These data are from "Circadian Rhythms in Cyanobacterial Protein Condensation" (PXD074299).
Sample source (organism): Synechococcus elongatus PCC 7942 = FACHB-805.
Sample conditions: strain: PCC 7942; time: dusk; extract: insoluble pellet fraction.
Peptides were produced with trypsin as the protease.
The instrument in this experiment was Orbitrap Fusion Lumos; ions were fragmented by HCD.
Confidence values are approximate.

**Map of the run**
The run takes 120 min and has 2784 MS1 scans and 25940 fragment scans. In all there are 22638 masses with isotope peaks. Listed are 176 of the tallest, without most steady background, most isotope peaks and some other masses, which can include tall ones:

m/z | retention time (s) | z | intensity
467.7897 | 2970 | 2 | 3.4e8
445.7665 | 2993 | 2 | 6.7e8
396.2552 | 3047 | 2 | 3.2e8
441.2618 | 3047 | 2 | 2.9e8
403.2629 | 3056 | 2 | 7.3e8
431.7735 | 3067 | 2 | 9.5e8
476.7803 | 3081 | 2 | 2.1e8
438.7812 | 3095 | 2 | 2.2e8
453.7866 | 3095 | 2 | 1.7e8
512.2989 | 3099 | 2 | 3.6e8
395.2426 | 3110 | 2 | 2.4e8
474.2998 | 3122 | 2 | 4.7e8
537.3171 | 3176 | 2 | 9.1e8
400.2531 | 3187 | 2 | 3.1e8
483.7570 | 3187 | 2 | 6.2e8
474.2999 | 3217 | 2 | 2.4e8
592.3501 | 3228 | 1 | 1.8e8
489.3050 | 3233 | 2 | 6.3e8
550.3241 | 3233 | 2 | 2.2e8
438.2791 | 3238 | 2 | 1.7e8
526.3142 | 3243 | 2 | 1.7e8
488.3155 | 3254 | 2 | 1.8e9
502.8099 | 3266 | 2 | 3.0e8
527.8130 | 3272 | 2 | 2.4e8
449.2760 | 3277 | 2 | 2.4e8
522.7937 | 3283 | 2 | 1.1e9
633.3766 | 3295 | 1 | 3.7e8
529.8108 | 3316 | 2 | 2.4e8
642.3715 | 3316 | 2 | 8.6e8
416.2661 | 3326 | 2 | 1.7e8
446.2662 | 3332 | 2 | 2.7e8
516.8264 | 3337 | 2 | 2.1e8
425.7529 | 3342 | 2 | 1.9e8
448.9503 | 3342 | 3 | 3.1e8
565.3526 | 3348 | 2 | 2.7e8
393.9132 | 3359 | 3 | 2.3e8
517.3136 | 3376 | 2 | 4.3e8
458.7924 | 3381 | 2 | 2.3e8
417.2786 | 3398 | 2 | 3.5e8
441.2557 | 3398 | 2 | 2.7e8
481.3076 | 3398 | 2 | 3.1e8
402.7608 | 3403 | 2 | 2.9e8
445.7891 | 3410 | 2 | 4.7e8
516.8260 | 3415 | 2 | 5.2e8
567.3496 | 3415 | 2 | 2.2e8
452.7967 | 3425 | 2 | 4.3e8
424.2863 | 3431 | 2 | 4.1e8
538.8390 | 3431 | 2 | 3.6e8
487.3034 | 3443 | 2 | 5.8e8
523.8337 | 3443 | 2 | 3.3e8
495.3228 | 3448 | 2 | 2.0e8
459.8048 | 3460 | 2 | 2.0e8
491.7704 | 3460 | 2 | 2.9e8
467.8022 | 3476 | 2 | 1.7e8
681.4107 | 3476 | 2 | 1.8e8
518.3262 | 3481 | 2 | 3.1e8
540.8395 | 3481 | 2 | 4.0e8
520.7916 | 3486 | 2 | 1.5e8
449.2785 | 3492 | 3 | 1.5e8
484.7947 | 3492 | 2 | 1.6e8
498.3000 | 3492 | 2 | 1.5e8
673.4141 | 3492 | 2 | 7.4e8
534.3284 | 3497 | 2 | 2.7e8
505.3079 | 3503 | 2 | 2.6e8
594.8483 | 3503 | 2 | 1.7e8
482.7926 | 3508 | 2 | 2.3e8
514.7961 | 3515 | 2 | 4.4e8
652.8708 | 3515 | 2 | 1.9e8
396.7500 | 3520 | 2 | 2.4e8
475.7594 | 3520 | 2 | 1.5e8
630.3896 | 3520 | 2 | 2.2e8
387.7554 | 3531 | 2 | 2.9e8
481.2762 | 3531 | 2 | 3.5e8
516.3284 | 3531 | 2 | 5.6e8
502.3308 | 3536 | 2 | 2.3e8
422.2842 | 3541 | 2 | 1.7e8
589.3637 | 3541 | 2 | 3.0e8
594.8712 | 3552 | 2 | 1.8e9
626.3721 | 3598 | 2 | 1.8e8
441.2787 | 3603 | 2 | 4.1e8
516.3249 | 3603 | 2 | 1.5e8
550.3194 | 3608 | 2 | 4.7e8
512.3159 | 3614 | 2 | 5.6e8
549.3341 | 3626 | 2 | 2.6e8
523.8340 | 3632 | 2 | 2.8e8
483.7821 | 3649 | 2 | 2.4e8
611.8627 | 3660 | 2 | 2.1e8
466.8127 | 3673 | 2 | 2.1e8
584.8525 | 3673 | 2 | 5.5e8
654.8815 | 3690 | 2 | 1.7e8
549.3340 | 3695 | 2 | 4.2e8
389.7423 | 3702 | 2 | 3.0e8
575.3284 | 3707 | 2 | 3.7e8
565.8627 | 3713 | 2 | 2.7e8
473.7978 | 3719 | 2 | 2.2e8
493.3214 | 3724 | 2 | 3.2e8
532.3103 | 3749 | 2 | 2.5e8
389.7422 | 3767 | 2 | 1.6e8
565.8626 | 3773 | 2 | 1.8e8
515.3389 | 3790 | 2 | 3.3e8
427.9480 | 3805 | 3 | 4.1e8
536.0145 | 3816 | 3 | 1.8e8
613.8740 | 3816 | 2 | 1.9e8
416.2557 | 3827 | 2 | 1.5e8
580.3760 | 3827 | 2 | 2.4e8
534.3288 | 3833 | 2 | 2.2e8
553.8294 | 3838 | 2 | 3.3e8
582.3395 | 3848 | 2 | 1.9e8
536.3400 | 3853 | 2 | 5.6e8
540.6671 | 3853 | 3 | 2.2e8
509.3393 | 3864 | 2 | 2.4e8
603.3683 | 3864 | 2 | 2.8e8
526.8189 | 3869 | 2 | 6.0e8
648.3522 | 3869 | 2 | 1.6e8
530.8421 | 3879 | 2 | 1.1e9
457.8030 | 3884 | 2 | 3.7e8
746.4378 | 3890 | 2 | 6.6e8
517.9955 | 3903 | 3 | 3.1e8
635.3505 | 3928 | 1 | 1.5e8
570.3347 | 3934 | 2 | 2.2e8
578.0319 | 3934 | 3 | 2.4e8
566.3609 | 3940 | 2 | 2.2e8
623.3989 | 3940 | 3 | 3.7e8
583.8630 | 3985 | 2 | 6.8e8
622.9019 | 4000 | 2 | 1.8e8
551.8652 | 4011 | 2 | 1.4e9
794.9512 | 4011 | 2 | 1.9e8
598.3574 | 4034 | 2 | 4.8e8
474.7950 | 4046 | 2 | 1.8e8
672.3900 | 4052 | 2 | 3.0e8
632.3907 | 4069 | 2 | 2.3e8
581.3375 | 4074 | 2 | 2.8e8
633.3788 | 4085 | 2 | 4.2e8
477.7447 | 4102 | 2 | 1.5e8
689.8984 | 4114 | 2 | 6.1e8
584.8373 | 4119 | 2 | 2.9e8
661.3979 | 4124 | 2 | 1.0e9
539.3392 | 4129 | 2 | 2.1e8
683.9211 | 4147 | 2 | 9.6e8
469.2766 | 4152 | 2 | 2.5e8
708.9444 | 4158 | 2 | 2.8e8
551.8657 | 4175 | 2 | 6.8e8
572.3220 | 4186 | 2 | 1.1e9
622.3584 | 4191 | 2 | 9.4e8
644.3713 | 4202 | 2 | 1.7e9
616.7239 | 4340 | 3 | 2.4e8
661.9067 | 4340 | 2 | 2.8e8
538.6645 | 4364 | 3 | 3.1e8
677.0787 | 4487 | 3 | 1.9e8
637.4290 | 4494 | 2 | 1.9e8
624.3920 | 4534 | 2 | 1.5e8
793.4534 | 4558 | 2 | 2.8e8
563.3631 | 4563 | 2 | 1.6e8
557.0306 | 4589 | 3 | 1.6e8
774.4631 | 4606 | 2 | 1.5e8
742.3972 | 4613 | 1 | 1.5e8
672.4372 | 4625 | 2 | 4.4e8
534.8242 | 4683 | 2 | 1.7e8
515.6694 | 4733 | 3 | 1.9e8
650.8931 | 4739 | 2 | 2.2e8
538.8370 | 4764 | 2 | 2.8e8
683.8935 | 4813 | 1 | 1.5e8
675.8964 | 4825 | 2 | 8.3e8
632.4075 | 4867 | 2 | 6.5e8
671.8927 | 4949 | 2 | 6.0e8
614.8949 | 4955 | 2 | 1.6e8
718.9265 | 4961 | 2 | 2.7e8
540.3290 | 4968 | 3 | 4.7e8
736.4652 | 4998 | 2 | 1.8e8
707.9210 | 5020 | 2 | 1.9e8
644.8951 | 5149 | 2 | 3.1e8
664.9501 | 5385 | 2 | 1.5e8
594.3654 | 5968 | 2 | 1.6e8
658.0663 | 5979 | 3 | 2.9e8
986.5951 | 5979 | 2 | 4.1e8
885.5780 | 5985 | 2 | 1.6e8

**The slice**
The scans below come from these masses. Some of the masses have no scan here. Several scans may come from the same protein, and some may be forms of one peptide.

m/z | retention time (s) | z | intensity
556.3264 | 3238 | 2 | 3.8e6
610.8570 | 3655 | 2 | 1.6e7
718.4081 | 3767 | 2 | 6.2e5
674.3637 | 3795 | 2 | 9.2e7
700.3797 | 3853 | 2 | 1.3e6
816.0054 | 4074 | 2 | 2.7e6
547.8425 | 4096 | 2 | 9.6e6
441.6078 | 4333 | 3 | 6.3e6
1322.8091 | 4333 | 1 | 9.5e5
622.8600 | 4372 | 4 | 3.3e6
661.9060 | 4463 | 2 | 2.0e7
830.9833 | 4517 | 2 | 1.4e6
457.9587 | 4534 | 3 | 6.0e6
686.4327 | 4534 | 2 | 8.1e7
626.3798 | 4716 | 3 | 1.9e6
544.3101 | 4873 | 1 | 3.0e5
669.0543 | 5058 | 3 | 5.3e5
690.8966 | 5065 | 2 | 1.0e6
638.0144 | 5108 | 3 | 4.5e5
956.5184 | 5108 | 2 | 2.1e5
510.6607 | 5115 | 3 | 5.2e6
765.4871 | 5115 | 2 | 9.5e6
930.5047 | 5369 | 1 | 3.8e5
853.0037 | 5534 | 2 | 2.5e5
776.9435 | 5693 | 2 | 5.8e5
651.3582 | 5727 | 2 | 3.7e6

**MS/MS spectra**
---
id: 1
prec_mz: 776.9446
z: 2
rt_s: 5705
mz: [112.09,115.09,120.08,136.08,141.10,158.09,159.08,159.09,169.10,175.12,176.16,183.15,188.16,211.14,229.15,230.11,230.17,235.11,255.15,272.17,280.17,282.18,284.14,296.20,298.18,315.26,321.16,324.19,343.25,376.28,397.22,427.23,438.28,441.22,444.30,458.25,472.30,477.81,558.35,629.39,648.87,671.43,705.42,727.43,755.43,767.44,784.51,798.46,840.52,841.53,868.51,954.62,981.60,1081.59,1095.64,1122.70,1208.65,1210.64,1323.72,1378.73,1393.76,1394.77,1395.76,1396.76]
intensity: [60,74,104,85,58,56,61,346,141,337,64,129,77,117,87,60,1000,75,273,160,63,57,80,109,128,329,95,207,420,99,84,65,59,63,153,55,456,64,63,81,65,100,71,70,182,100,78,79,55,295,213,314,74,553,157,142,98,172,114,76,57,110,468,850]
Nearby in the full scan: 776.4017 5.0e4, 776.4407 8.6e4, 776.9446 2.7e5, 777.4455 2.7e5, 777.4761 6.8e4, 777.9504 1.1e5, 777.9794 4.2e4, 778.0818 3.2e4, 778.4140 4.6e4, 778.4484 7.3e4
Match: [+229.1629]-LEPWLLNWPR [99%]
Source protein: Transcriptional regulator, XRE family (Synpcc7942_0110, Q31S27)
Fragment ions:
ion	m/z
immonium R-NH3	112.09
y1-NH3	158.09
immonium W	159.09
y1	175.12
cleaved tag	230.17
y2-NH3	255.15
y2	272.17
a1	315.26
b1	343.25
PWL internal	397.22
y3-NH3	441.22
a2	444.30
y3	458.25
b2	472.30
a4	727.43
b4	755.43
y6	798.46
a5	840.52
b5	868.51
b6	981.60
y8	1081.59
b7	1095.64
y9	1210.64

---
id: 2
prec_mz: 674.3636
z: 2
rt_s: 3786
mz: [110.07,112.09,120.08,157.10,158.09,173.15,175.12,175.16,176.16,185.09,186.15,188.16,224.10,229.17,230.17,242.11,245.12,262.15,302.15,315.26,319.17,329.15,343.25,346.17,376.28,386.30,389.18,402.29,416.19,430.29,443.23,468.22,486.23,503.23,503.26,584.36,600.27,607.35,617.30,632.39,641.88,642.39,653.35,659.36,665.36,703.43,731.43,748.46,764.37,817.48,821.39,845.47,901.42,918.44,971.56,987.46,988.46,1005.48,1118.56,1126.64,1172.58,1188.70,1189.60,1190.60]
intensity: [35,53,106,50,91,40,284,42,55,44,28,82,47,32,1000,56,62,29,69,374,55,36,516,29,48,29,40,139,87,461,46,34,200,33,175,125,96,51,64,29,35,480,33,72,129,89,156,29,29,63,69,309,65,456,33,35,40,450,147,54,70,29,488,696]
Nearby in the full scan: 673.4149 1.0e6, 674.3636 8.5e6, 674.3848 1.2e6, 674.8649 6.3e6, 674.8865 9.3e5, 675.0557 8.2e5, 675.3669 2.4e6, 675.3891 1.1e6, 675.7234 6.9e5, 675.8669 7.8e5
Match: [+229.1629]-LSPGFNPSGSR [99%]
Source protein: Probable porin (Synpcc7942_1464, Q31N75)
Fragment ions:
ion	m/z
immonium R-NH3	112.09
immonium F	120.08
SP-CO internal	157.10
y1-NH3	158.09
y1	175.12
SP internal	185.09
SPG-H2O internal	224.10
cleaved tag	230.17
SPG internal	242.11
y2-NH3	245.12
y2	262.15
y3-NH3	302.15
a1	315.26
y3	319.17
PSGS internal	329.15
b1	343.25
y4-NH3	389.18
a2	402.29
PGFN internal	416.19
b2	430.29
y5-NH3	486.23
y5	503.26
b4	584.36
y6-NH3	600.27
y6	617.30
parent-H2O^2	665.36
a5	703.43
b5	731.43
y7	764.37
a6	817.48
y8	821.39
b6	845.47
y9-NH3	901.42
y9	918.44
y10-H2O	987.46
y10-NH3	988.46
y10	1005.48

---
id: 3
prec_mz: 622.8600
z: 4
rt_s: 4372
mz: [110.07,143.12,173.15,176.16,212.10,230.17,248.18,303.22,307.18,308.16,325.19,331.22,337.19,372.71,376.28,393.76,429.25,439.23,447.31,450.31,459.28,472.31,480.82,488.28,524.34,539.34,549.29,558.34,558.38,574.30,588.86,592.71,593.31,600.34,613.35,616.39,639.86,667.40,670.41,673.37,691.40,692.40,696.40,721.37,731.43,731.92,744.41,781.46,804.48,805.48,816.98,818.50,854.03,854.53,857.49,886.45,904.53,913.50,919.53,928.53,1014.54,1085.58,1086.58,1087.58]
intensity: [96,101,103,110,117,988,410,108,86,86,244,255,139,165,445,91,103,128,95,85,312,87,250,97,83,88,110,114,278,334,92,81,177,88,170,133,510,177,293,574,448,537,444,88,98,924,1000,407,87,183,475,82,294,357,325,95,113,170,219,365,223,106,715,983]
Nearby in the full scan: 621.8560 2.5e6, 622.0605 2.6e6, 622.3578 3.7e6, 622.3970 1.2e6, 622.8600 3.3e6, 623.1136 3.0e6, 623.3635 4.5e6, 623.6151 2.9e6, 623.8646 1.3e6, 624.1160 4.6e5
Match: unassigned

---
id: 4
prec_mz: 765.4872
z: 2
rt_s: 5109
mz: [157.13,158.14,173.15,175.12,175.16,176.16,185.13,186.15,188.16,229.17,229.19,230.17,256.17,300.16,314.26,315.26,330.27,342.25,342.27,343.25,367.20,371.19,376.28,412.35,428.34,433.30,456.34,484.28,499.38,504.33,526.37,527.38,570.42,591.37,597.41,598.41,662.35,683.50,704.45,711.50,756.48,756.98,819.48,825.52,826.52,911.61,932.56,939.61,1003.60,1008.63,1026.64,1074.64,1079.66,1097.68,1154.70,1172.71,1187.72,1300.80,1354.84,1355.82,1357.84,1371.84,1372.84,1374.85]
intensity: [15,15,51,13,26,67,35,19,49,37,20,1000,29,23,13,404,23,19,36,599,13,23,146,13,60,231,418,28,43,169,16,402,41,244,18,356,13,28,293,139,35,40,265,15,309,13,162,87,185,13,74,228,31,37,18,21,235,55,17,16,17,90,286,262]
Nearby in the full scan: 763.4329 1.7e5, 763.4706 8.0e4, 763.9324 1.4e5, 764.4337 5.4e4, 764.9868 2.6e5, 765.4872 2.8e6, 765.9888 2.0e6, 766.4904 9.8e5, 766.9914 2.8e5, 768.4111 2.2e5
Match: [+229.1629]-ILAAIDLSAGK[+229.1629] [99%]
Source protein: Universal stress protein (Synpcc7942_1302, Q31NN7)
Fragment ions:
ion	m/z
LA-CO internal	157.13
LA internal	185.13
cleaved tag	230.17
LAA internal	256.17
AID internal	300.16
a1	315.26
b1	343.25
AAID internal	371.19
y1	376.28
a2	428.34
y2	433.30
b2	456.34
a3	499.38
y3	504.33
b3	527.38
a4	570.42
y4	591.37
b4	598.41
a5	683.50
y5	704.45
b5	711.50
parent-H2O^2	756.48
parent-H2O^2 M+1	756.98
y6	819.48
b6	826.52
a7	911.61
y7	932.56
b7	939.61
y8	1003.60
b8-H2O	1008.63
b8	1026.64
y9	1074.64
b9-H2O	1079.66
b9	1097.68
b10	1154.70
y10	1187.72

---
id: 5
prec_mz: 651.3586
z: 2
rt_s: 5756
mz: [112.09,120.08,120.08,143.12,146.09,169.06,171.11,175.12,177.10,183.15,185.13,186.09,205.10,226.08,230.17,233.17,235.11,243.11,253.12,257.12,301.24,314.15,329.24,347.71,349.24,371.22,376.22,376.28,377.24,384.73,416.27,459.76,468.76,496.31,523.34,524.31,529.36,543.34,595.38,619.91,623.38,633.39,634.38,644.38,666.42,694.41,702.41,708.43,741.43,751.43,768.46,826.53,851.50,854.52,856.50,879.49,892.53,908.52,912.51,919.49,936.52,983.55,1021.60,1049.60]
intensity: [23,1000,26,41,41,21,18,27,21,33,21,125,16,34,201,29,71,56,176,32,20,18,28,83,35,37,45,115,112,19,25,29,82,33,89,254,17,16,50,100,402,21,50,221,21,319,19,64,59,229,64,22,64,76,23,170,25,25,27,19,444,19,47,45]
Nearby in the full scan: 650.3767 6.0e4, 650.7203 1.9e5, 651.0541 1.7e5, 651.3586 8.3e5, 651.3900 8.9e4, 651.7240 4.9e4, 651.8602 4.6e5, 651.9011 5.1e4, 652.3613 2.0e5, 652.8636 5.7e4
Match: [+229.1629]-FFVAGQGLFS [99%]
Source protein: Acireductone dioxygenase (mtnD, Q31QM9)
Fragment ions:
ion	m/z
immonium F	120.08
VA-CO internal	143.12
VA internal	171.11
GQ internal	186.09
cleaved tag	230.17
y2-H2O	235.11
GQG internal	243.11
y2	253.12
AGQ internal	257.12
AGQG internal	314.15
a1	349.24
b1	377.24
a2	496.31
b2	524.31
a3	595.38
b3	623.38
a4	666.42
b4	694.41
b5	751.43
a6	851.50
b6	879.49
a7	908.52
b7-NH3	919.49
b7	936.52
a8	1021.60
b8	1049.60

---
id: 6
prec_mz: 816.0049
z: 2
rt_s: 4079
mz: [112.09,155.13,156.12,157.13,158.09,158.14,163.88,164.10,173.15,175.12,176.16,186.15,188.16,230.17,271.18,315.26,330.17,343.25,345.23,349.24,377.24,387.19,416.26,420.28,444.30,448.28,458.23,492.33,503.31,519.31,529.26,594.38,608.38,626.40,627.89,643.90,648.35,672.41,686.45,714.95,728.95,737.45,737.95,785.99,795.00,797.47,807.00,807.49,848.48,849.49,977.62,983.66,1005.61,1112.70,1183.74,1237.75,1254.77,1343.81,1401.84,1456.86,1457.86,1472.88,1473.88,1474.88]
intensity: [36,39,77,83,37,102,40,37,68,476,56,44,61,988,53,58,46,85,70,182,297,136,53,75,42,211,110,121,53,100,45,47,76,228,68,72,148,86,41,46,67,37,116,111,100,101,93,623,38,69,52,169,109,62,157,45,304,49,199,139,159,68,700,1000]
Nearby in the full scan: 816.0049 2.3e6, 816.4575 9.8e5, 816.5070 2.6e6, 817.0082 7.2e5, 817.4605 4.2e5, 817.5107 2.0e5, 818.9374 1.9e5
Match: [+229.1629]-FAAEK[+229.1629]PLAGIR [99%]
Source protein: Adenosylhomocysteinase (ahcY, Q31QL9)
Fragment ions:
ion	m/z
immonium R-NH3	112.09
y1-NH3	158.09
y1	175.12
cleaved tag	230.17
y2-NH3	271.18
y3	345.23
a1	349.24
b1	377.24
y4	416.26
a2	420.28
b2	448.28
y7^2	492.33
b5^2	503.31
b3	519.31
b7^2	608.38
y6	626.40
y10^2	627.89
b8^2	643.90
b4	648.35
b9^2	672.41
b10^2	728.95
parent-H2O^2	807.00
parent-NH3^2	807.49
a5	977.62
y7	983.66
b5	1005.61
y8	1112.70
y9	1183.74
y10-NH3	1237.75
y10	1254.77
b9	1343.81

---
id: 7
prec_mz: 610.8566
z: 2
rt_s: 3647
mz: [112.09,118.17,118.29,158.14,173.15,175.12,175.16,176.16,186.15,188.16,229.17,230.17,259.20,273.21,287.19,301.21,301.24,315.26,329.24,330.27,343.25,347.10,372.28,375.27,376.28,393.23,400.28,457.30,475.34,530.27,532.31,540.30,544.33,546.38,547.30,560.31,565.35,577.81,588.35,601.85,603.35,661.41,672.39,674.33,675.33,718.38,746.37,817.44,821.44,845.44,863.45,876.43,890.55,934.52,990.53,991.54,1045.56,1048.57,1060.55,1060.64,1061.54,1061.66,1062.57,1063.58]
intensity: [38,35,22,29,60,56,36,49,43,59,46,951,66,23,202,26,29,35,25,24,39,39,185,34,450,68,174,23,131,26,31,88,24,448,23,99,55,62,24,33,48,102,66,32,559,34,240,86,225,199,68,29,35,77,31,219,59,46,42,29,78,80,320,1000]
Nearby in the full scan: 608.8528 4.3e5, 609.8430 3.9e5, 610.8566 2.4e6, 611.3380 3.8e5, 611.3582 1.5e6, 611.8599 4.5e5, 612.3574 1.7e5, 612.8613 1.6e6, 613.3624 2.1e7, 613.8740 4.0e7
Match: [+229.1629]-GIC[+57.0215]DAVK[+229.1629] [99%]
Source protein: Universal stress protein (Synpcc7942_1302, Q31NN7)
Fragment ions:
ion	m/z
cleaved tag	230.17
a1	259.20
b1	287.19
C[+57.0215]DA internal	347.10
a2	372.28
y1	376.28
b2	400.28
y2	475.34
a3	532.31
y3	546.38
b3	560.31
parent-H2O^2	601.85
y4	661.41
b4	675.33
a5	718.38
b5	746.37
a6	817.44
y5	821.44
b6	845.44
y6	934.52

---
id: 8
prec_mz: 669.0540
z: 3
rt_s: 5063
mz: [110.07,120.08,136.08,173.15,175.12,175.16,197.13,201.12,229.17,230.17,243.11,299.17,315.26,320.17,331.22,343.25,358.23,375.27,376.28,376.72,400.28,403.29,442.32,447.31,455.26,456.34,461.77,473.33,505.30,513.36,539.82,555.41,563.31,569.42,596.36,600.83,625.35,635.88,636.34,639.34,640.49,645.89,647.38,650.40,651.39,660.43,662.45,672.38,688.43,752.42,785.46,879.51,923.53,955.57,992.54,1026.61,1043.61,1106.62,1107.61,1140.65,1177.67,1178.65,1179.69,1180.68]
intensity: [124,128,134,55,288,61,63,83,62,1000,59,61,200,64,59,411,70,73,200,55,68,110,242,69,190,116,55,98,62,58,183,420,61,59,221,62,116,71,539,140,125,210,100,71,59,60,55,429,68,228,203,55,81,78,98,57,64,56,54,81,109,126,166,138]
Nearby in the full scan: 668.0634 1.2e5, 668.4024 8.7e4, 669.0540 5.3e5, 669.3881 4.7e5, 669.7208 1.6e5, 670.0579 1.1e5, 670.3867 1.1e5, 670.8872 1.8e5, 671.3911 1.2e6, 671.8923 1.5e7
Match: [+229.1629]-M[+15.9949]YVLIGGAGLIGQQLAR [99%]
Source protein: Trk system potassium uptake protein TrkA (Synpcc7942_1265, Q31NS4)
Fragment ions:
ion	m/z
immonium Y	136.08
y1	175.12
cleaved tag	230.17
y10-NH3^2	505.30
b3	639.34
y6	672.38
b4-CH4SO	688.43
b4	752.42
y7	785.46
y9	955.57
y10	1026.61
b9-CH4SO	1043.61
b9	1107.61
y12	1140.65

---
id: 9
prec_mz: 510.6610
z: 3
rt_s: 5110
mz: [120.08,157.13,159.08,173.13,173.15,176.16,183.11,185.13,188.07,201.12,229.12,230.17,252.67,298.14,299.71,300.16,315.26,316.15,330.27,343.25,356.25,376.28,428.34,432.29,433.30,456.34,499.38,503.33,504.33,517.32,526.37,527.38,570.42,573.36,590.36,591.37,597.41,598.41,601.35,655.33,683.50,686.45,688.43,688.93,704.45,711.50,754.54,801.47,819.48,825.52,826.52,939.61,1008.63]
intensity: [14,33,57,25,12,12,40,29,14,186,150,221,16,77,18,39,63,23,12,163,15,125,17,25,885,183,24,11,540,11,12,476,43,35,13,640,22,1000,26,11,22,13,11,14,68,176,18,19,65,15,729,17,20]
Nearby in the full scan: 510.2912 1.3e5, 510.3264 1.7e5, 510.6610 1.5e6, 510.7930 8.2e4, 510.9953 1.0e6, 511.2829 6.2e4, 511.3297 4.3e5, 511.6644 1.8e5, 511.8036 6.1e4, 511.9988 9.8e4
Same neutral mass as scan 4, in a different charge state and at about the same time. The peaks in common include scan 4's b6, b7, y1, y2, y3, y4, y5 and y6.
Match: [+229.1629]-ILAAIDLSAGK[+229.1629] [99%]
Source protein: Universal stress protein (Synpcc7942_1302, Q31NN7)
Fragment ions:
ion	m/z
LA-CO internal	157.13
SA internal	159.08
LS-CO internal	173.13
LS-H2O internal	183.11
LA internal	185.13
LS internal	201.12
ID internal	229.12
cleaved tag	230.17
y3^2	252.67
DLS-H2O internal	298.14
AID internal	300.16
a1	315.26
DLS internal	316.15
b1	343.25
y1	376.28
a2	428.34
y2	433.30
b2	456.34
a3	499.38
y3	504.33
b3	527.38
a4	570.42
y4-H2O	573.36
y4	591.37
b4	598.41
a5	683.50
y5-H2O	686.45
y5	704.45
b5	711.50
y6-H2O	801.47
y6	819.48
b6	826.52
b7	939.61
b8-H2O	1008.63

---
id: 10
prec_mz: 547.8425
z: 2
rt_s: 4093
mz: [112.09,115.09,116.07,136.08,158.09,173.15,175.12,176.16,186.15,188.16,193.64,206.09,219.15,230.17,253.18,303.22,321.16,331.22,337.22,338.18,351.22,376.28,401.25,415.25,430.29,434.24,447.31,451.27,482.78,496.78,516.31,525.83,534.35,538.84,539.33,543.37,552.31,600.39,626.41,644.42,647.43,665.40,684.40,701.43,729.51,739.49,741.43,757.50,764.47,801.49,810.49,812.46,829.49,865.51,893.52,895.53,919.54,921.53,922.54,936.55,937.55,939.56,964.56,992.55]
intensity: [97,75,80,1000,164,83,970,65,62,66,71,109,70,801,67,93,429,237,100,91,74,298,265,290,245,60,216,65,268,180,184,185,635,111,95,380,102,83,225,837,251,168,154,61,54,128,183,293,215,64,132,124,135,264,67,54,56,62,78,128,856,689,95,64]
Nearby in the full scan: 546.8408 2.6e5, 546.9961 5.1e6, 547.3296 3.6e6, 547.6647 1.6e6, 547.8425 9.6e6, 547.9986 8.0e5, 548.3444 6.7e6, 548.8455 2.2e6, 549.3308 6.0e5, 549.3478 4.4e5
Match: [+229.1629]-TVLTIYR [99%]
Source protein: Acireductone dioxygenase (mtnD, Q31QM9)
Fragment ions:
ion	m/z
immonium R-NH3	112.09
immonium Y	136.08
y1-NH3	158.09
y1	175.12
cleaved tag	230.17
a1	303.22
y2-NH3	321.16
b1	331.22
y2	338.18
b2	430.29
y3-NH3	434.24
y3	451.27
parent-H2O^2	538.84
parent-NH3^2	539.33
b3	543.37
y4	552.31
b4-H2O	626.41
b4	644.42
y5	665.40
a5	729.51
b5-H2O	739.49
b5	757.50
y6	764.47
Probably co-isolated: [+229.1629]-RFPAQYLSAK[+229.1629] (3+, m/z 547.00): y1 376.28, y2 447.31, y3 534.35, y4 647.43, b4 701.43, y5 810.49, b5 829.49, b6 992.55

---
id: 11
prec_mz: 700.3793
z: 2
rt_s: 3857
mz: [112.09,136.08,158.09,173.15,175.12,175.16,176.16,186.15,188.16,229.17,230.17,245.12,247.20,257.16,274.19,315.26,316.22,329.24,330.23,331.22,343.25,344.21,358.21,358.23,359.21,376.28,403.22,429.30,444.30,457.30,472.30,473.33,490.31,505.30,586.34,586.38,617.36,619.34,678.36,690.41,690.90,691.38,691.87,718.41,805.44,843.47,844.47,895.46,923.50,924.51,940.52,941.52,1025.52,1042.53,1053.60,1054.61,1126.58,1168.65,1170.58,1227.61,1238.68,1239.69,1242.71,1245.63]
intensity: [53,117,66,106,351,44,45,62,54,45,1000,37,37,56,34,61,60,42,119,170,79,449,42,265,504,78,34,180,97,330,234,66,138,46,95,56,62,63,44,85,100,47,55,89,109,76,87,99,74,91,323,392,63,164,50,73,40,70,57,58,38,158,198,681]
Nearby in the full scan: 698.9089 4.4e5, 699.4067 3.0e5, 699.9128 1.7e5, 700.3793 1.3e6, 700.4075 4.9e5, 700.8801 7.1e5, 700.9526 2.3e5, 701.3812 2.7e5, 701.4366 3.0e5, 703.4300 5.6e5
Match: [+229.1629]-QFGGVSYGTVR [99%]
Source protein: Probable porin major outer membrane protein (Synpcc7942_1635, Q31MQ4)
Fragment ions:
ion	m/z
immonium R-NH3	112.09
immonium Y	136.08
y1-NH3	158.09
y1	175.12
cleaved tag	230.17
y2-NH3	257.16
y2	274.19
a1	330.23
y3-NH3	358.21
b1	358.23
b2	505.30
b4	619.34
a5	690.41
parent-H2O^2	691.38
parent-NH3^2	691.87
b5	718.41
b6	805.44
y9	895.46
b8	1025.52
y10	1042.53
b9	1126.58

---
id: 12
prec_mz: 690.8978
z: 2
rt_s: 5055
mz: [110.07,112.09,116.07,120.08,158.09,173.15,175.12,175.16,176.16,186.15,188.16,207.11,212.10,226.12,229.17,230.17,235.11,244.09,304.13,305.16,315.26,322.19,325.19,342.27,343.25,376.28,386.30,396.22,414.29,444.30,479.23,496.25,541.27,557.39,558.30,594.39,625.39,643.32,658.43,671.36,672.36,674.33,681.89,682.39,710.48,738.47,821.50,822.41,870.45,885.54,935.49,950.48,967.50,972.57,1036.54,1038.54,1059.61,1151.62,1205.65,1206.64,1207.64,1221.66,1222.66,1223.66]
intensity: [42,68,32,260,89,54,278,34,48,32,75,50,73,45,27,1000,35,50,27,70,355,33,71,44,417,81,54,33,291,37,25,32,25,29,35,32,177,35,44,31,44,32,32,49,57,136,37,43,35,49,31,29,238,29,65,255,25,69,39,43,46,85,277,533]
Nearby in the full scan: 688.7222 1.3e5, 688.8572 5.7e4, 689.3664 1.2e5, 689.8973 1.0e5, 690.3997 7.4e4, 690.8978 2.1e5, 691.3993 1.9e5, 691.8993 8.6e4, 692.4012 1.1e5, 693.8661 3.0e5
Match: [+229.1629]-IAPNLFSSFR [99%]
Source protein: Diacylglycerol kinase (Synpcc7942_0401, Q31R86)
Fragment ions:
ion	m/z
immonium R-NH3	112.09
immonium F	120.08
y1-NH3	158.09
y1	175.12
FS-CO internal	207.11
PN internal	212.10
cleaved tag	230.17
FS internal	235.11
y2-NH3	305.16
a1	315.26
y2	322.19
PNL internal	325.19
b1	343.25
a2	386.30
APNL internal	396.22
b2	414.29
y4-NH3	479.23
y4	496.25
b4	625.39
y5	643.32
parent-H2O^2	681.89
parent-NH3^2	682.39
a5	710.48
b5	738.47
y7	870.45
b6	885.54
y8-NH3	950.48
y8	967.50
b7	972.57
y9	1038.54
b8	1059.61

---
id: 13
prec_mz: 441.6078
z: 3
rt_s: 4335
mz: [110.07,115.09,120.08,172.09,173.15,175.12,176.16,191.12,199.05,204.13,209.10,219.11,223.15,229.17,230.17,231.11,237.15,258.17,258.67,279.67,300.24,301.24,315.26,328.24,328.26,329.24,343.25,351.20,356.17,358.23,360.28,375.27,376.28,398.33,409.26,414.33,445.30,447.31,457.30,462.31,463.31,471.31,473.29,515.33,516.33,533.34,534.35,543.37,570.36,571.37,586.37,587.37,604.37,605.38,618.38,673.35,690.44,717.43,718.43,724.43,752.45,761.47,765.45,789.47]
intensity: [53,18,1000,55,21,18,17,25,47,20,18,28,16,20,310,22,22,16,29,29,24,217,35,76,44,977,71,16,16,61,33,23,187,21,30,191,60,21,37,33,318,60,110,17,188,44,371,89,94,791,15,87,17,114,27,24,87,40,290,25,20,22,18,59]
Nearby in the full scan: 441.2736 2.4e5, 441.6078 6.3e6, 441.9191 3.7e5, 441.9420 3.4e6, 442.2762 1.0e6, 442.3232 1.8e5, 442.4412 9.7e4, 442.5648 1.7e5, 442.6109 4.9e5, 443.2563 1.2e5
Match: [+229.1629]-VIEFAASK[+229.1629] [99%]
Source protein: Probable porin (Synpcc7942_1464, Q31N75)
Fragment ions:
ion	m/z
immonium F	120.08
FA-CO internal	191.12
FA internal	219.11
y2-H2O^2	223.15
cleaved tag	230.17
y3-H2O^2	258.67
a1	301.24
b1	329.24
y1	376.28
a2	414.33
y2-H2O	445.30
y2	463.31
y3-H2O	516.33
y3	534.35
a3	543.37
b3	571.37
y4-H2O	587.37
y4	605.38
a4	690.44
b4	718.43
y5	752.45
a5	761.47
b5	789.47

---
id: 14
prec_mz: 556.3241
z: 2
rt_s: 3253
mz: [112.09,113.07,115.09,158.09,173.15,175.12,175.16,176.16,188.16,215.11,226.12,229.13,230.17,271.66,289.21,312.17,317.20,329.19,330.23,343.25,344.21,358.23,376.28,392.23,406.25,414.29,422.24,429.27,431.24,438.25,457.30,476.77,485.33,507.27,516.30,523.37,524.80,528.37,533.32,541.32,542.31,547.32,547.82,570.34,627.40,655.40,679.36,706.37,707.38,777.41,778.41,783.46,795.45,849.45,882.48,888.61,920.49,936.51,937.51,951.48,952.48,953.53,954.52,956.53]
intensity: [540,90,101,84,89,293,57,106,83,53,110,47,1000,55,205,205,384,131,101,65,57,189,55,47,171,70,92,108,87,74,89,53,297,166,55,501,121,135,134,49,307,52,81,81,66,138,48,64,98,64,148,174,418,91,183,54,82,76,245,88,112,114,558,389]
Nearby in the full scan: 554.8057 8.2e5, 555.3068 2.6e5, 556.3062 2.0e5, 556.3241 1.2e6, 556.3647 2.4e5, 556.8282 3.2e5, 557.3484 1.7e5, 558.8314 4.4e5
Match: [+229.1629]-SPQLQPGR [99%]
Source protein: FAD dependent oxidoreductase (Synpcc7942_0044, Q31S93)
Fragment ions:
ion	m/z
immonium R-NH3	112.09
y1-NH3	158.09
y1	175.12
y2-NH3	215.11
y4^2	229.13
cleaved tag	230.17
a1	289.21
y3-NH3	312.17
b1	317.20
y3	329.19
b3	542.31
parent-H2O^2	547.32
y5	570.34
a4	627.40
b4	655.40
y7-NH3	778.41
b5	783.46
y7	795.45

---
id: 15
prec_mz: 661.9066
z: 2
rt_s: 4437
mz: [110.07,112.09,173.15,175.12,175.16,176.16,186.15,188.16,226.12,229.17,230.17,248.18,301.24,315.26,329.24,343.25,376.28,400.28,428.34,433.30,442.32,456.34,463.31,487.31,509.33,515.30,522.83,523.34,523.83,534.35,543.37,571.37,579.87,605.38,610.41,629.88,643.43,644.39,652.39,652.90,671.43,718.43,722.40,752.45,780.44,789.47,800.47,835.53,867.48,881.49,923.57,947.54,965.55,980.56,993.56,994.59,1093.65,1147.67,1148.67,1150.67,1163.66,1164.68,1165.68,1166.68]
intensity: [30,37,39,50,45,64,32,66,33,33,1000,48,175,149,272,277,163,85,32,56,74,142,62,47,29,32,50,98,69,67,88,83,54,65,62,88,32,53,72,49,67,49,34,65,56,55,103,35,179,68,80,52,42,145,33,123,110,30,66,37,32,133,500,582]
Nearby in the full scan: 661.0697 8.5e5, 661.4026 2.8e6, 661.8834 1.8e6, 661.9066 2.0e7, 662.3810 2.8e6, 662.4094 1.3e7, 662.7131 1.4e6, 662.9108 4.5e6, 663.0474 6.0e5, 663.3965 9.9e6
Same neutral mass as scan 13, at another charge, but 2 min later. Shared peaks include scan 13's b3, b4, b5, y1, y2, y3, y4 and y5.
Match: [+229.1629]-VIEFAASK[+229.1629] [99%]
Source protein: Probable porin (Synpcc7942_1464, Q31N75)
Fragment ions:
ion	m/z
cleaved tag	230.17
a1	301.24
b1	329.24
y1	376.28
b2	442.32
y2	463.31
y3	534.35
a3	543.37
b3	571.37
y4	605.38
parent-H2O^2	652.90
b4	718.43
y5	752.45
b5	789.47
y6	881.49
b7	947.54

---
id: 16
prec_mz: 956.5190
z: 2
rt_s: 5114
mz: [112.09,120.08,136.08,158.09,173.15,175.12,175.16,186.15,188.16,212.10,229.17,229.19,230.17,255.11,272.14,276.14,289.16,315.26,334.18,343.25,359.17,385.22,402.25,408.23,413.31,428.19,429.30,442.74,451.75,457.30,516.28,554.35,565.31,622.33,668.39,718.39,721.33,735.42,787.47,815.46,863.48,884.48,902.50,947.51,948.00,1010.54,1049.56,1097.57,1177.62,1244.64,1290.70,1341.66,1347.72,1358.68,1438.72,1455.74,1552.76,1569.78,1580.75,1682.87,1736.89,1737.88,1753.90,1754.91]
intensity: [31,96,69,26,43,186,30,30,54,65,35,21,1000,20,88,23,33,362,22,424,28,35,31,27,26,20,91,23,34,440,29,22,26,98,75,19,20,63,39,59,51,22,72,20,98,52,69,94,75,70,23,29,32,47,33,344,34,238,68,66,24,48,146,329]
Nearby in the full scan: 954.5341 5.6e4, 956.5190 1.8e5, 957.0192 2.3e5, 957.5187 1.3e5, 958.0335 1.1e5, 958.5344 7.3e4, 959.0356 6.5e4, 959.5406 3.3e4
Match: [+229.1629]-INPNFSFQLGYLNR [99%]
Source protein: a variant or close relative of Probable porin (Synpcc7942_1464, Q31N75)
Fragment ions:
ion	m/z
immonium R-NH3	112.09
immonium F	120.08
immonium Y	136.08
y1-NH3	158.09
y1	175.12
NP internal	212.10
cleaved tag	230.17
y2-NH3	272.14
FQ internal	276.14
y2	289.16
a1	315.26
LGY internal	334.18
b1	343.25
PNF internal	359.17
y3-NH3	385.22
y3	402.25
a2	429.30
b2	457.30
b3	554.35
y4	565.31
y5	622.33
b4	668.39
y6-NH3	718.39
PNFSFQ internal	721.33
y6	735.42
a5	787.47
b5	815.46
y7	863.48
b6-H2O	884.48
b6	902.50
parent-H2O^2	947.51
parent-NH3^2	948.00
y8	1010.54
b7	1049.56
y9	1097.57
b8	1177.62
y10	1244.64
b9	1290.70
y11-NH3	1341.66
b10	1347.72
y11	1358.68
y12-NH3	1438.72
y12	1455.74
y13-NH3	1552.76
y13	1569.78

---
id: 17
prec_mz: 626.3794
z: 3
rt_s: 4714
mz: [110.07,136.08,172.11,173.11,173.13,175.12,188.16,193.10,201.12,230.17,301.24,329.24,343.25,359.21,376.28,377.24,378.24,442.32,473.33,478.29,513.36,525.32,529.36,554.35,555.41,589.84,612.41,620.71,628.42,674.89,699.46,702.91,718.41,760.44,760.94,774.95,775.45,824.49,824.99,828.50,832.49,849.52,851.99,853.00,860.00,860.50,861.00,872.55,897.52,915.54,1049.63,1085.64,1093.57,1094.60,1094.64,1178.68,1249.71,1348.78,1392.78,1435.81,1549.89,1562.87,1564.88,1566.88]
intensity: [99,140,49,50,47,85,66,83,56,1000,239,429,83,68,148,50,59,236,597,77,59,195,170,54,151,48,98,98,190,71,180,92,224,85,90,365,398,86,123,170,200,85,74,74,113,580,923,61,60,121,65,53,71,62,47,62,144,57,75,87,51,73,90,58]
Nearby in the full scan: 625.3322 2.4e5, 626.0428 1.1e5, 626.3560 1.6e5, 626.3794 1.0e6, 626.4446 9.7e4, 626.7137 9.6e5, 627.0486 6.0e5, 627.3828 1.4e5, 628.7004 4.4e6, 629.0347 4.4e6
Match: [+229.1629]-VLSVAESLGYRPK[+229.1629] [99%]
Source protein: L-glutamine synthetase (Synpcc7942_2296, Q31KU3)
Fragment ions:
ion	m/z
immonium Y	136.08
LS-CO internal	173.13
LS internal	201.12
cleaved tag	230.17
a1	301.24
b1	329.24
y1	376.28
b2	442.32
y2	473.33
y7^2	525.32
b3	529.36
y8^2	589.84
y3-NH3	612.41
parent-NH3^3	620.71
b4	628.42
y10^2	674.89
b5	699.46
b11^2	702.91
y11^2	718.41
y12^2	774.95
y12^2 M+1	775.45
b6	828.50
y5-NH3	832.49
y5	849.52
b7-H2O	897.52
b7	915.54
y7	1049.63
b9	1085.64
y8	1178.68
y9	1249.71
y10	1348.78
y11	1435.81

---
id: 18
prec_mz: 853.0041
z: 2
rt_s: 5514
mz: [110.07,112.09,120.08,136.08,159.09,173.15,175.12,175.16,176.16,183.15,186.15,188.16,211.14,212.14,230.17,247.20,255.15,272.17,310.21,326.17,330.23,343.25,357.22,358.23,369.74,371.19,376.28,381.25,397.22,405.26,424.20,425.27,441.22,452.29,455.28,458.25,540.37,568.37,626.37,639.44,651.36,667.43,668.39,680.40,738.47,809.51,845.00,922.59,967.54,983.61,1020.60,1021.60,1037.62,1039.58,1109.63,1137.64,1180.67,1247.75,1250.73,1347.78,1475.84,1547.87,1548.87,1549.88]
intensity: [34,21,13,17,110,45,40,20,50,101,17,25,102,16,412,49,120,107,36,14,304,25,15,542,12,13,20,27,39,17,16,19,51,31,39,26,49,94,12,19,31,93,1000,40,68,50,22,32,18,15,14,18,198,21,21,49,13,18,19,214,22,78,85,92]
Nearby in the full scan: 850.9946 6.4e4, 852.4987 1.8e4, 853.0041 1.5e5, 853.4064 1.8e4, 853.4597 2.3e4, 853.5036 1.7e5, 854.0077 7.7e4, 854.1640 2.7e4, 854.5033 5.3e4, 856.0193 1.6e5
Match: [+229.1629]-QPIVAALDPLWPR [99%]
Source protein: Arogenate dehydrogenase (NADP) (Synpcc7942_0660, Q31QH7)
Fragment ions:
ion	m/z
immonium R-NH3	112.09
immonium W	159.09
y1	175.12
PI-CO internal	183.15
PI internal	211.14
cleaved tag	230.17
y2-NH3	255.15
y2	272.17
PIV internal	310.21
LDP internal	326.17
a1	330.23
b1	358.23
AALD internal	371.19
PIVA internal	381.25
PLW internal	397.22
y3-NH3	441.22
PIVAA internal	452.29
b2	455.28
y3	458.25
a3	540.37
b3	568.37
a4	639.44
y5-NH3	651.36
b4	667.43
y5	668.39
b5	738.47
b6	809.51
b7	922.59
y8	967.54
b8-NH3	1020.60
b8	1037.62
y10	1137.64
b10	1247.75
y11	1250.73
y12	1347.78

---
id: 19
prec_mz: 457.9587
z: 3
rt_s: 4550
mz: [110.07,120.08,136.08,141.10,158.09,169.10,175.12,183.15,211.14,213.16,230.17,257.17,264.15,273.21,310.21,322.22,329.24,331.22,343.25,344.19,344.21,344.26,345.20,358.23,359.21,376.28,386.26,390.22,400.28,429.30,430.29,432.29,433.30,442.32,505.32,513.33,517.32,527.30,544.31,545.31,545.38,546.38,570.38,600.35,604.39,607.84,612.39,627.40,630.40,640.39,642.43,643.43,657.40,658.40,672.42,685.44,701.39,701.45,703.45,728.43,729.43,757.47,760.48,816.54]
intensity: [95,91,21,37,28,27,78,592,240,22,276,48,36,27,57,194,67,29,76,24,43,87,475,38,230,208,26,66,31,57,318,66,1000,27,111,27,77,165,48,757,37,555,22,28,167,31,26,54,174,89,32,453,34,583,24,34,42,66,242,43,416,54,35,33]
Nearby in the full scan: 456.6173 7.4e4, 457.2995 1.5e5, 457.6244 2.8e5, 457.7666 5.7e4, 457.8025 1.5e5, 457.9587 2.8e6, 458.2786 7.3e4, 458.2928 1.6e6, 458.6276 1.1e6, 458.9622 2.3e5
Match: [+229.1629]-DLSLAPLGK[+229.1629] [99%]
Source protein: Adenosylhomocysteinase (ahcY, Q31QL9)
Fragment ions:
ion	m/z
AP-CO internal	141.10
AP internal	169.10
PL-CO internal	183.15
PL internal	211.14
cleaved tag	230.17
y4^2	322.22
b1	345.20
y1	376.28
a2	430.29
y2	433.30
a3	517.32
b3-H2O	527.30
b3	545.31
y3	546.38
a4	630.40
b4-H2O	640.39
y4	643.43
b4	658.40
b5	729.43

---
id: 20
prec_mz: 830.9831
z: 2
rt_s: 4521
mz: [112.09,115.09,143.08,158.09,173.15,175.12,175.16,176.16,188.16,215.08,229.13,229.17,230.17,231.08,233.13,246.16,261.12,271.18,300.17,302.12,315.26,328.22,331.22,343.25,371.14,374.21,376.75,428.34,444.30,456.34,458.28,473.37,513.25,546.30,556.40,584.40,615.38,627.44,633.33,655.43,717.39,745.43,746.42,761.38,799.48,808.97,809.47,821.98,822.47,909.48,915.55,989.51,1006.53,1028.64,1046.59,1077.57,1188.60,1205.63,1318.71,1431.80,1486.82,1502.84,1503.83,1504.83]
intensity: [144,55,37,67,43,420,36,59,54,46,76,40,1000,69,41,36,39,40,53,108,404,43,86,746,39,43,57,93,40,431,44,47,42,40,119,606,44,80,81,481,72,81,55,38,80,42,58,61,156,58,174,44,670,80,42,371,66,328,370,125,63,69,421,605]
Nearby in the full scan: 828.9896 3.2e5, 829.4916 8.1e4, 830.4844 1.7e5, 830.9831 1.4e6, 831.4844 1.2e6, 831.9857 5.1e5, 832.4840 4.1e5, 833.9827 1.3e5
Match: [+229.1629]-LLQAPYLSGTAAAR [99%]
Source protein: beta-N-acetylhexosaminidase (Synpcc7942_0354, Q31RD3)
Fragment ions:
ion	m/z
immonium R-NH3	112.09
AA-CO internal	115.09
AA internal	143.08
y1-NH3	158.09
y1	175.12
y2-NH3	229.13
cleaved tag	230.17
PY-CO internal	233.13
y2	246.16
PY internal	261.12
y3-NH3	300.17
a1	315.26
b1	343.25
PYL internal	374.21
a2	428.34
b2	456.34
y6	546.30
a3	556.40
b3	584.40
a4	627.44
y7	633.33
b4	655.43
y8	746.42
parent-H2O^2	821.98
parent-NH3^2	822.47
y9	909.48
b6	915.55
y10-NH3	989.51
y10	1006.53
b7	1028.64
y11	1077.57
y12-NH3	1188.60
y12	1205.63
y13	1318.71

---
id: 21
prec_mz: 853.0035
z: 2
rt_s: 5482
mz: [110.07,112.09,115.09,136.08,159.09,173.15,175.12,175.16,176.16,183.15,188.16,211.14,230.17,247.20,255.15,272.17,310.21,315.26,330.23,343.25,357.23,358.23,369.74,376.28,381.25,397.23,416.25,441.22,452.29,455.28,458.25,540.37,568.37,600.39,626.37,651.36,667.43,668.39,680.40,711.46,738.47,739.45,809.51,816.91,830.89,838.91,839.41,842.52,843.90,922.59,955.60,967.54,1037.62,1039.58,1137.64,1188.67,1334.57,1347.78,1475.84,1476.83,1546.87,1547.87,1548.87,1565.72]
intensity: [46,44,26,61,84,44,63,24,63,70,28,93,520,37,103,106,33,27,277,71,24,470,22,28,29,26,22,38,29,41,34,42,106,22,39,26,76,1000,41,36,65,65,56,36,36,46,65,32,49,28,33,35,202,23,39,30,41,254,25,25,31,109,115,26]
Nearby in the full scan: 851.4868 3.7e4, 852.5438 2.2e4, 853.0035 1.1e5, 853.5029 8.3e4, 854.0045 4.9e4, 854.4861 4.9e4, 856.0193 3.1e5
Same precursor as scan 18. Recurring here: scan 18's b8, y1, y2, y3, y5, y8, y10 and y12.
Match: [+229.1629]-QPIVAALDPLWPR [99%]
Source protein: Arogenate dehydrogenase (NADP) (Synpcc7942_0660, Q31QH7)
Fragment ions:
ion	m/z
immonium R-NH3	112.09
immonium W	159.09
y1	175.12
PI-CO internal	183.15
PI internal	211.14
cleaved tag	230.17
y2-NH3	255.15
y2	272.17
PIV internal	310.21
a1	330.23
b1	358.23
PIVA internal	381.25
PLW internal	397.23
y3-NH3	441.22
PIVAA internal	452.29
b2	455.28
y3	458.25
a3	540.37
b3	568.37
y5-NH3	651.36
b4	667.43
y5	668.39
b5	738.47
b6	809.51
b7	922.59
y8	967.54
b8	1037.62
y10	1137.64
y12	1347.78

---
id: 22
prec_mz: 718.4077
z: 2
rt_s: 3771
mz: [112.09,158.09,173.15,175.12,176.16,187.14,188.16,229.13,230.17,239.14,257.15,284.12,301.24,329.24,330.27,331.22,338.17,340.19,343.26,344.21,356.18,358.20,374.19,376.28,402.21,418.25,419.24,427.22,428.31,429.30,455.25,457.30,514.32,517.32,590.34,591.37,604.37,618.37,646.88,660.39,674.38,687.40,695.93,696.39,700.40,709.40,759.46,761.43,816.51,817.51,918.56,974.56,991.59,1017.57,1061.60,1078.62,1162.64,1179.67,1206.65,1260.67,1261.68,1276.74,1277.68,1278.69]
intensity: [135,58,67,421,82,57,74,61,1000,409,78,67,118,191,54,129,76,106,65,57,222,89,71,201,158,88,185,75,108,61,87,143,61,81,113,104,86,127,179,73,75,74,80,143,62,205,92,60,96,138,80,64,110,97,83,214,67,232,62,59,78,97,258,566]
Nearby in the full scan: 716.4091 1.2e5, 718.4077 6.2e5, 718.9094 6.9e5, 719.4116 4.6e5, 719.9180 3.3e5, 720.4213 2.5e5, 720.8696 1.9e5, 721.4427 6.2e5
Match: [+42.0106]-TLTSSQK[+229.1629]PFR [95%]
Source protein: peptidylprolyl isomerase (Synpcc7942_1906, Q31LY3)
Fragment ions:
ion	m/z
immonium R-NH3	112.09
y1-NH3	158.09
y1	175.12
cleaved tag	230.17
b2-H2O	239.14
b2	257.15
b3-H2O	340.19
b3	358.20
y3-NH3	402.21
y3	419.24
b4-H2O	427.22
y8^2	590.34
y9^2	646.88
SSQK[+229.1629] internal	660.39
parent-H2O^2	709.40
y4-NH3	759.46
y6-NH3	974.56
y6	991.59
b7	1017.57
y7-NH3	1061.60
y7	1078.62
y8-NH3	1162.64
y8	1179.67

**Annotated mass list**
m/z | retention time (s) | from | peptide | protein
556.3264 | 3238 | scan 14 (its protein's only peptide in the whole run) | [+229.1629]-SPQLQPGR | FAD dependent oxidoreductase (Q31S93) (rests on one peptide)
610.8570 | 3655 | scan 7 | [+229.1629]-GIC[+57.0215]DAVK[+229.1629] | Universal stress protein (Q31NN7)
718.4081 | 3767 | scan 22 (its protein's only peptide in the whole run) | [+42.0106]-TLTSSQK[+229.1629]PFR | peptidylprolyl isomerase (Q31LY3) (rests on one peptide)
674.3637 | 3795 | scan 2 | [+229.1629]-LSPGFNPSGSR | Probable porin (Q31N75)
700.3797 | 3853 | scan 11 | [+229.1629]-QFGGVSYGTVR | Probable porin major outer membrane protein (Q31MQ4)
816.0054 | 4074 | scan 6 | [+229.1629]-FAAEK[+229.1629]PLAGIR | ahcY
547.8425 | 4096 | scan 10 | [+229.1629]-TVLTIYR | mtnD
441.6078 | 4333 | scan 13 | [+229.1629]-VIEFAASK[+229.1629] | Probable porin (Q31N75)
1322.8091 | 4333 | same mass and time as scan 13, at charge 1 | [+229.1629]-VIEFAASK[+229.1629] | Probable porin (Q31N75)
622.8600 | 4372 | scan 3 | unknown | -
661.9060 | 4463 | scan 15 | [+229.1629]-VIEFAASK[+229.1629] | Probable porin (Q31N75)
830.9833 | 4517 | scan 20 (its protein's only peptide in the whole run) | [+229.1629]-LLQAPYLSGTAAAR | beta-N-acetylhexosaminidase (Q31RD3) (rests on one peptide)
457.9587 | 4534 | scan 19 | [+229.1629]-DLSLAPLGK[+229.1629] | ahcY
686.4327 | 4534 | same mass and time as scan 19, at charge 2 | [+229.1629]-DLSLAPLGK[+229.1629] | ahcY
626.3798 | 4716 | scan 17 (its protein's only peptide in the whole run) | [+229.1629]-VLSVAESLGYRPK[+229.1629] | L-glutamine synthetase (Q31KU3) (rests on one peptide)
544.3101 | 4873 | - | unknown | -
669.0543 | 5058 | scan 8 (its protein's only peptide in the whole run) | [+229.1629]-M[+15.9949]YVLIGGAGLIGQQLAR | Trk system potassium uptake protein TrkA (Q31NS4) (rests on one peptide)
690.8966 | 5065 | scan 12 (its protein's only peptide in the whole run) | [+229.1629]-IAPNLFSSFR | Diacylglycerol kinase (Q31R86) (rests on one peptide)
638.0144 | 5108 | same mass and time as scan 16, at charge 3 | [+229.1629]-INPNFSFQLGYLNR | a variant or close relative of Probable porin (Q31N75)
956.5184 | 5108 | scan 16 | [+229.1629]-INPNFSFQLGYLNR | a variant or close relative of Probable porin (Q31N75)
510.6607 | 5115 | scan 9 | [+229.1629]-ILAAIDLSAGK[+229.1629] | Universal stress protein (Q31NN7)
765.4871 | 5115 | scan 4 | [+229.1629]-ILAAIDLSAGK[+229.1629] | Universal stress protein (Q31NN7)
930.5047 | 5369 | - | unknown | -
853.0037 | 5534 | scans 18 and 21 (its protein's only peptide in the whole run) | [+229.1629]-QPIVAALDPLWPR | Arogenate dehydrogenase (NADP) (Q31QH7) (rests on one peptide)
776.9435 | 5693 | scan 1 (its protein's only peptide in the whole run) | [+229.1629]-LEPWLLNWPR | Transcriptional regulator, XRE family (Q31S27) (rests on one peptide)
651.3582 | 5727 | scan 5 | [+229.1629]-FFVAGQGLFS | mtnD

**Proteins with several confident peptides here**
- Scans 2, 13, 15 and 16: 3 peptides of Probable porin (Synpcc7942_1464, Q31N75) or of its close relatives.
- Scans 4, 7 and 9: 2 peptides of Universal stress protein (Synpcc7942_1302, Q31NN7). These scans cover residues 6-16 and 108-114 of its 158 residues.
- Scans 5 and 10: 2 peptides of Acireductone dioxygenase (mtnD, Q31QM9). These scans cover residues 2-8 and 106-115 of its 198 residues.
- Scans 6 and 19: 2 peptides of Adenosylhomocysteinase (ahcY, Q31QL9). These scans cover residues 15-23 and 43-53 of its 426 residues.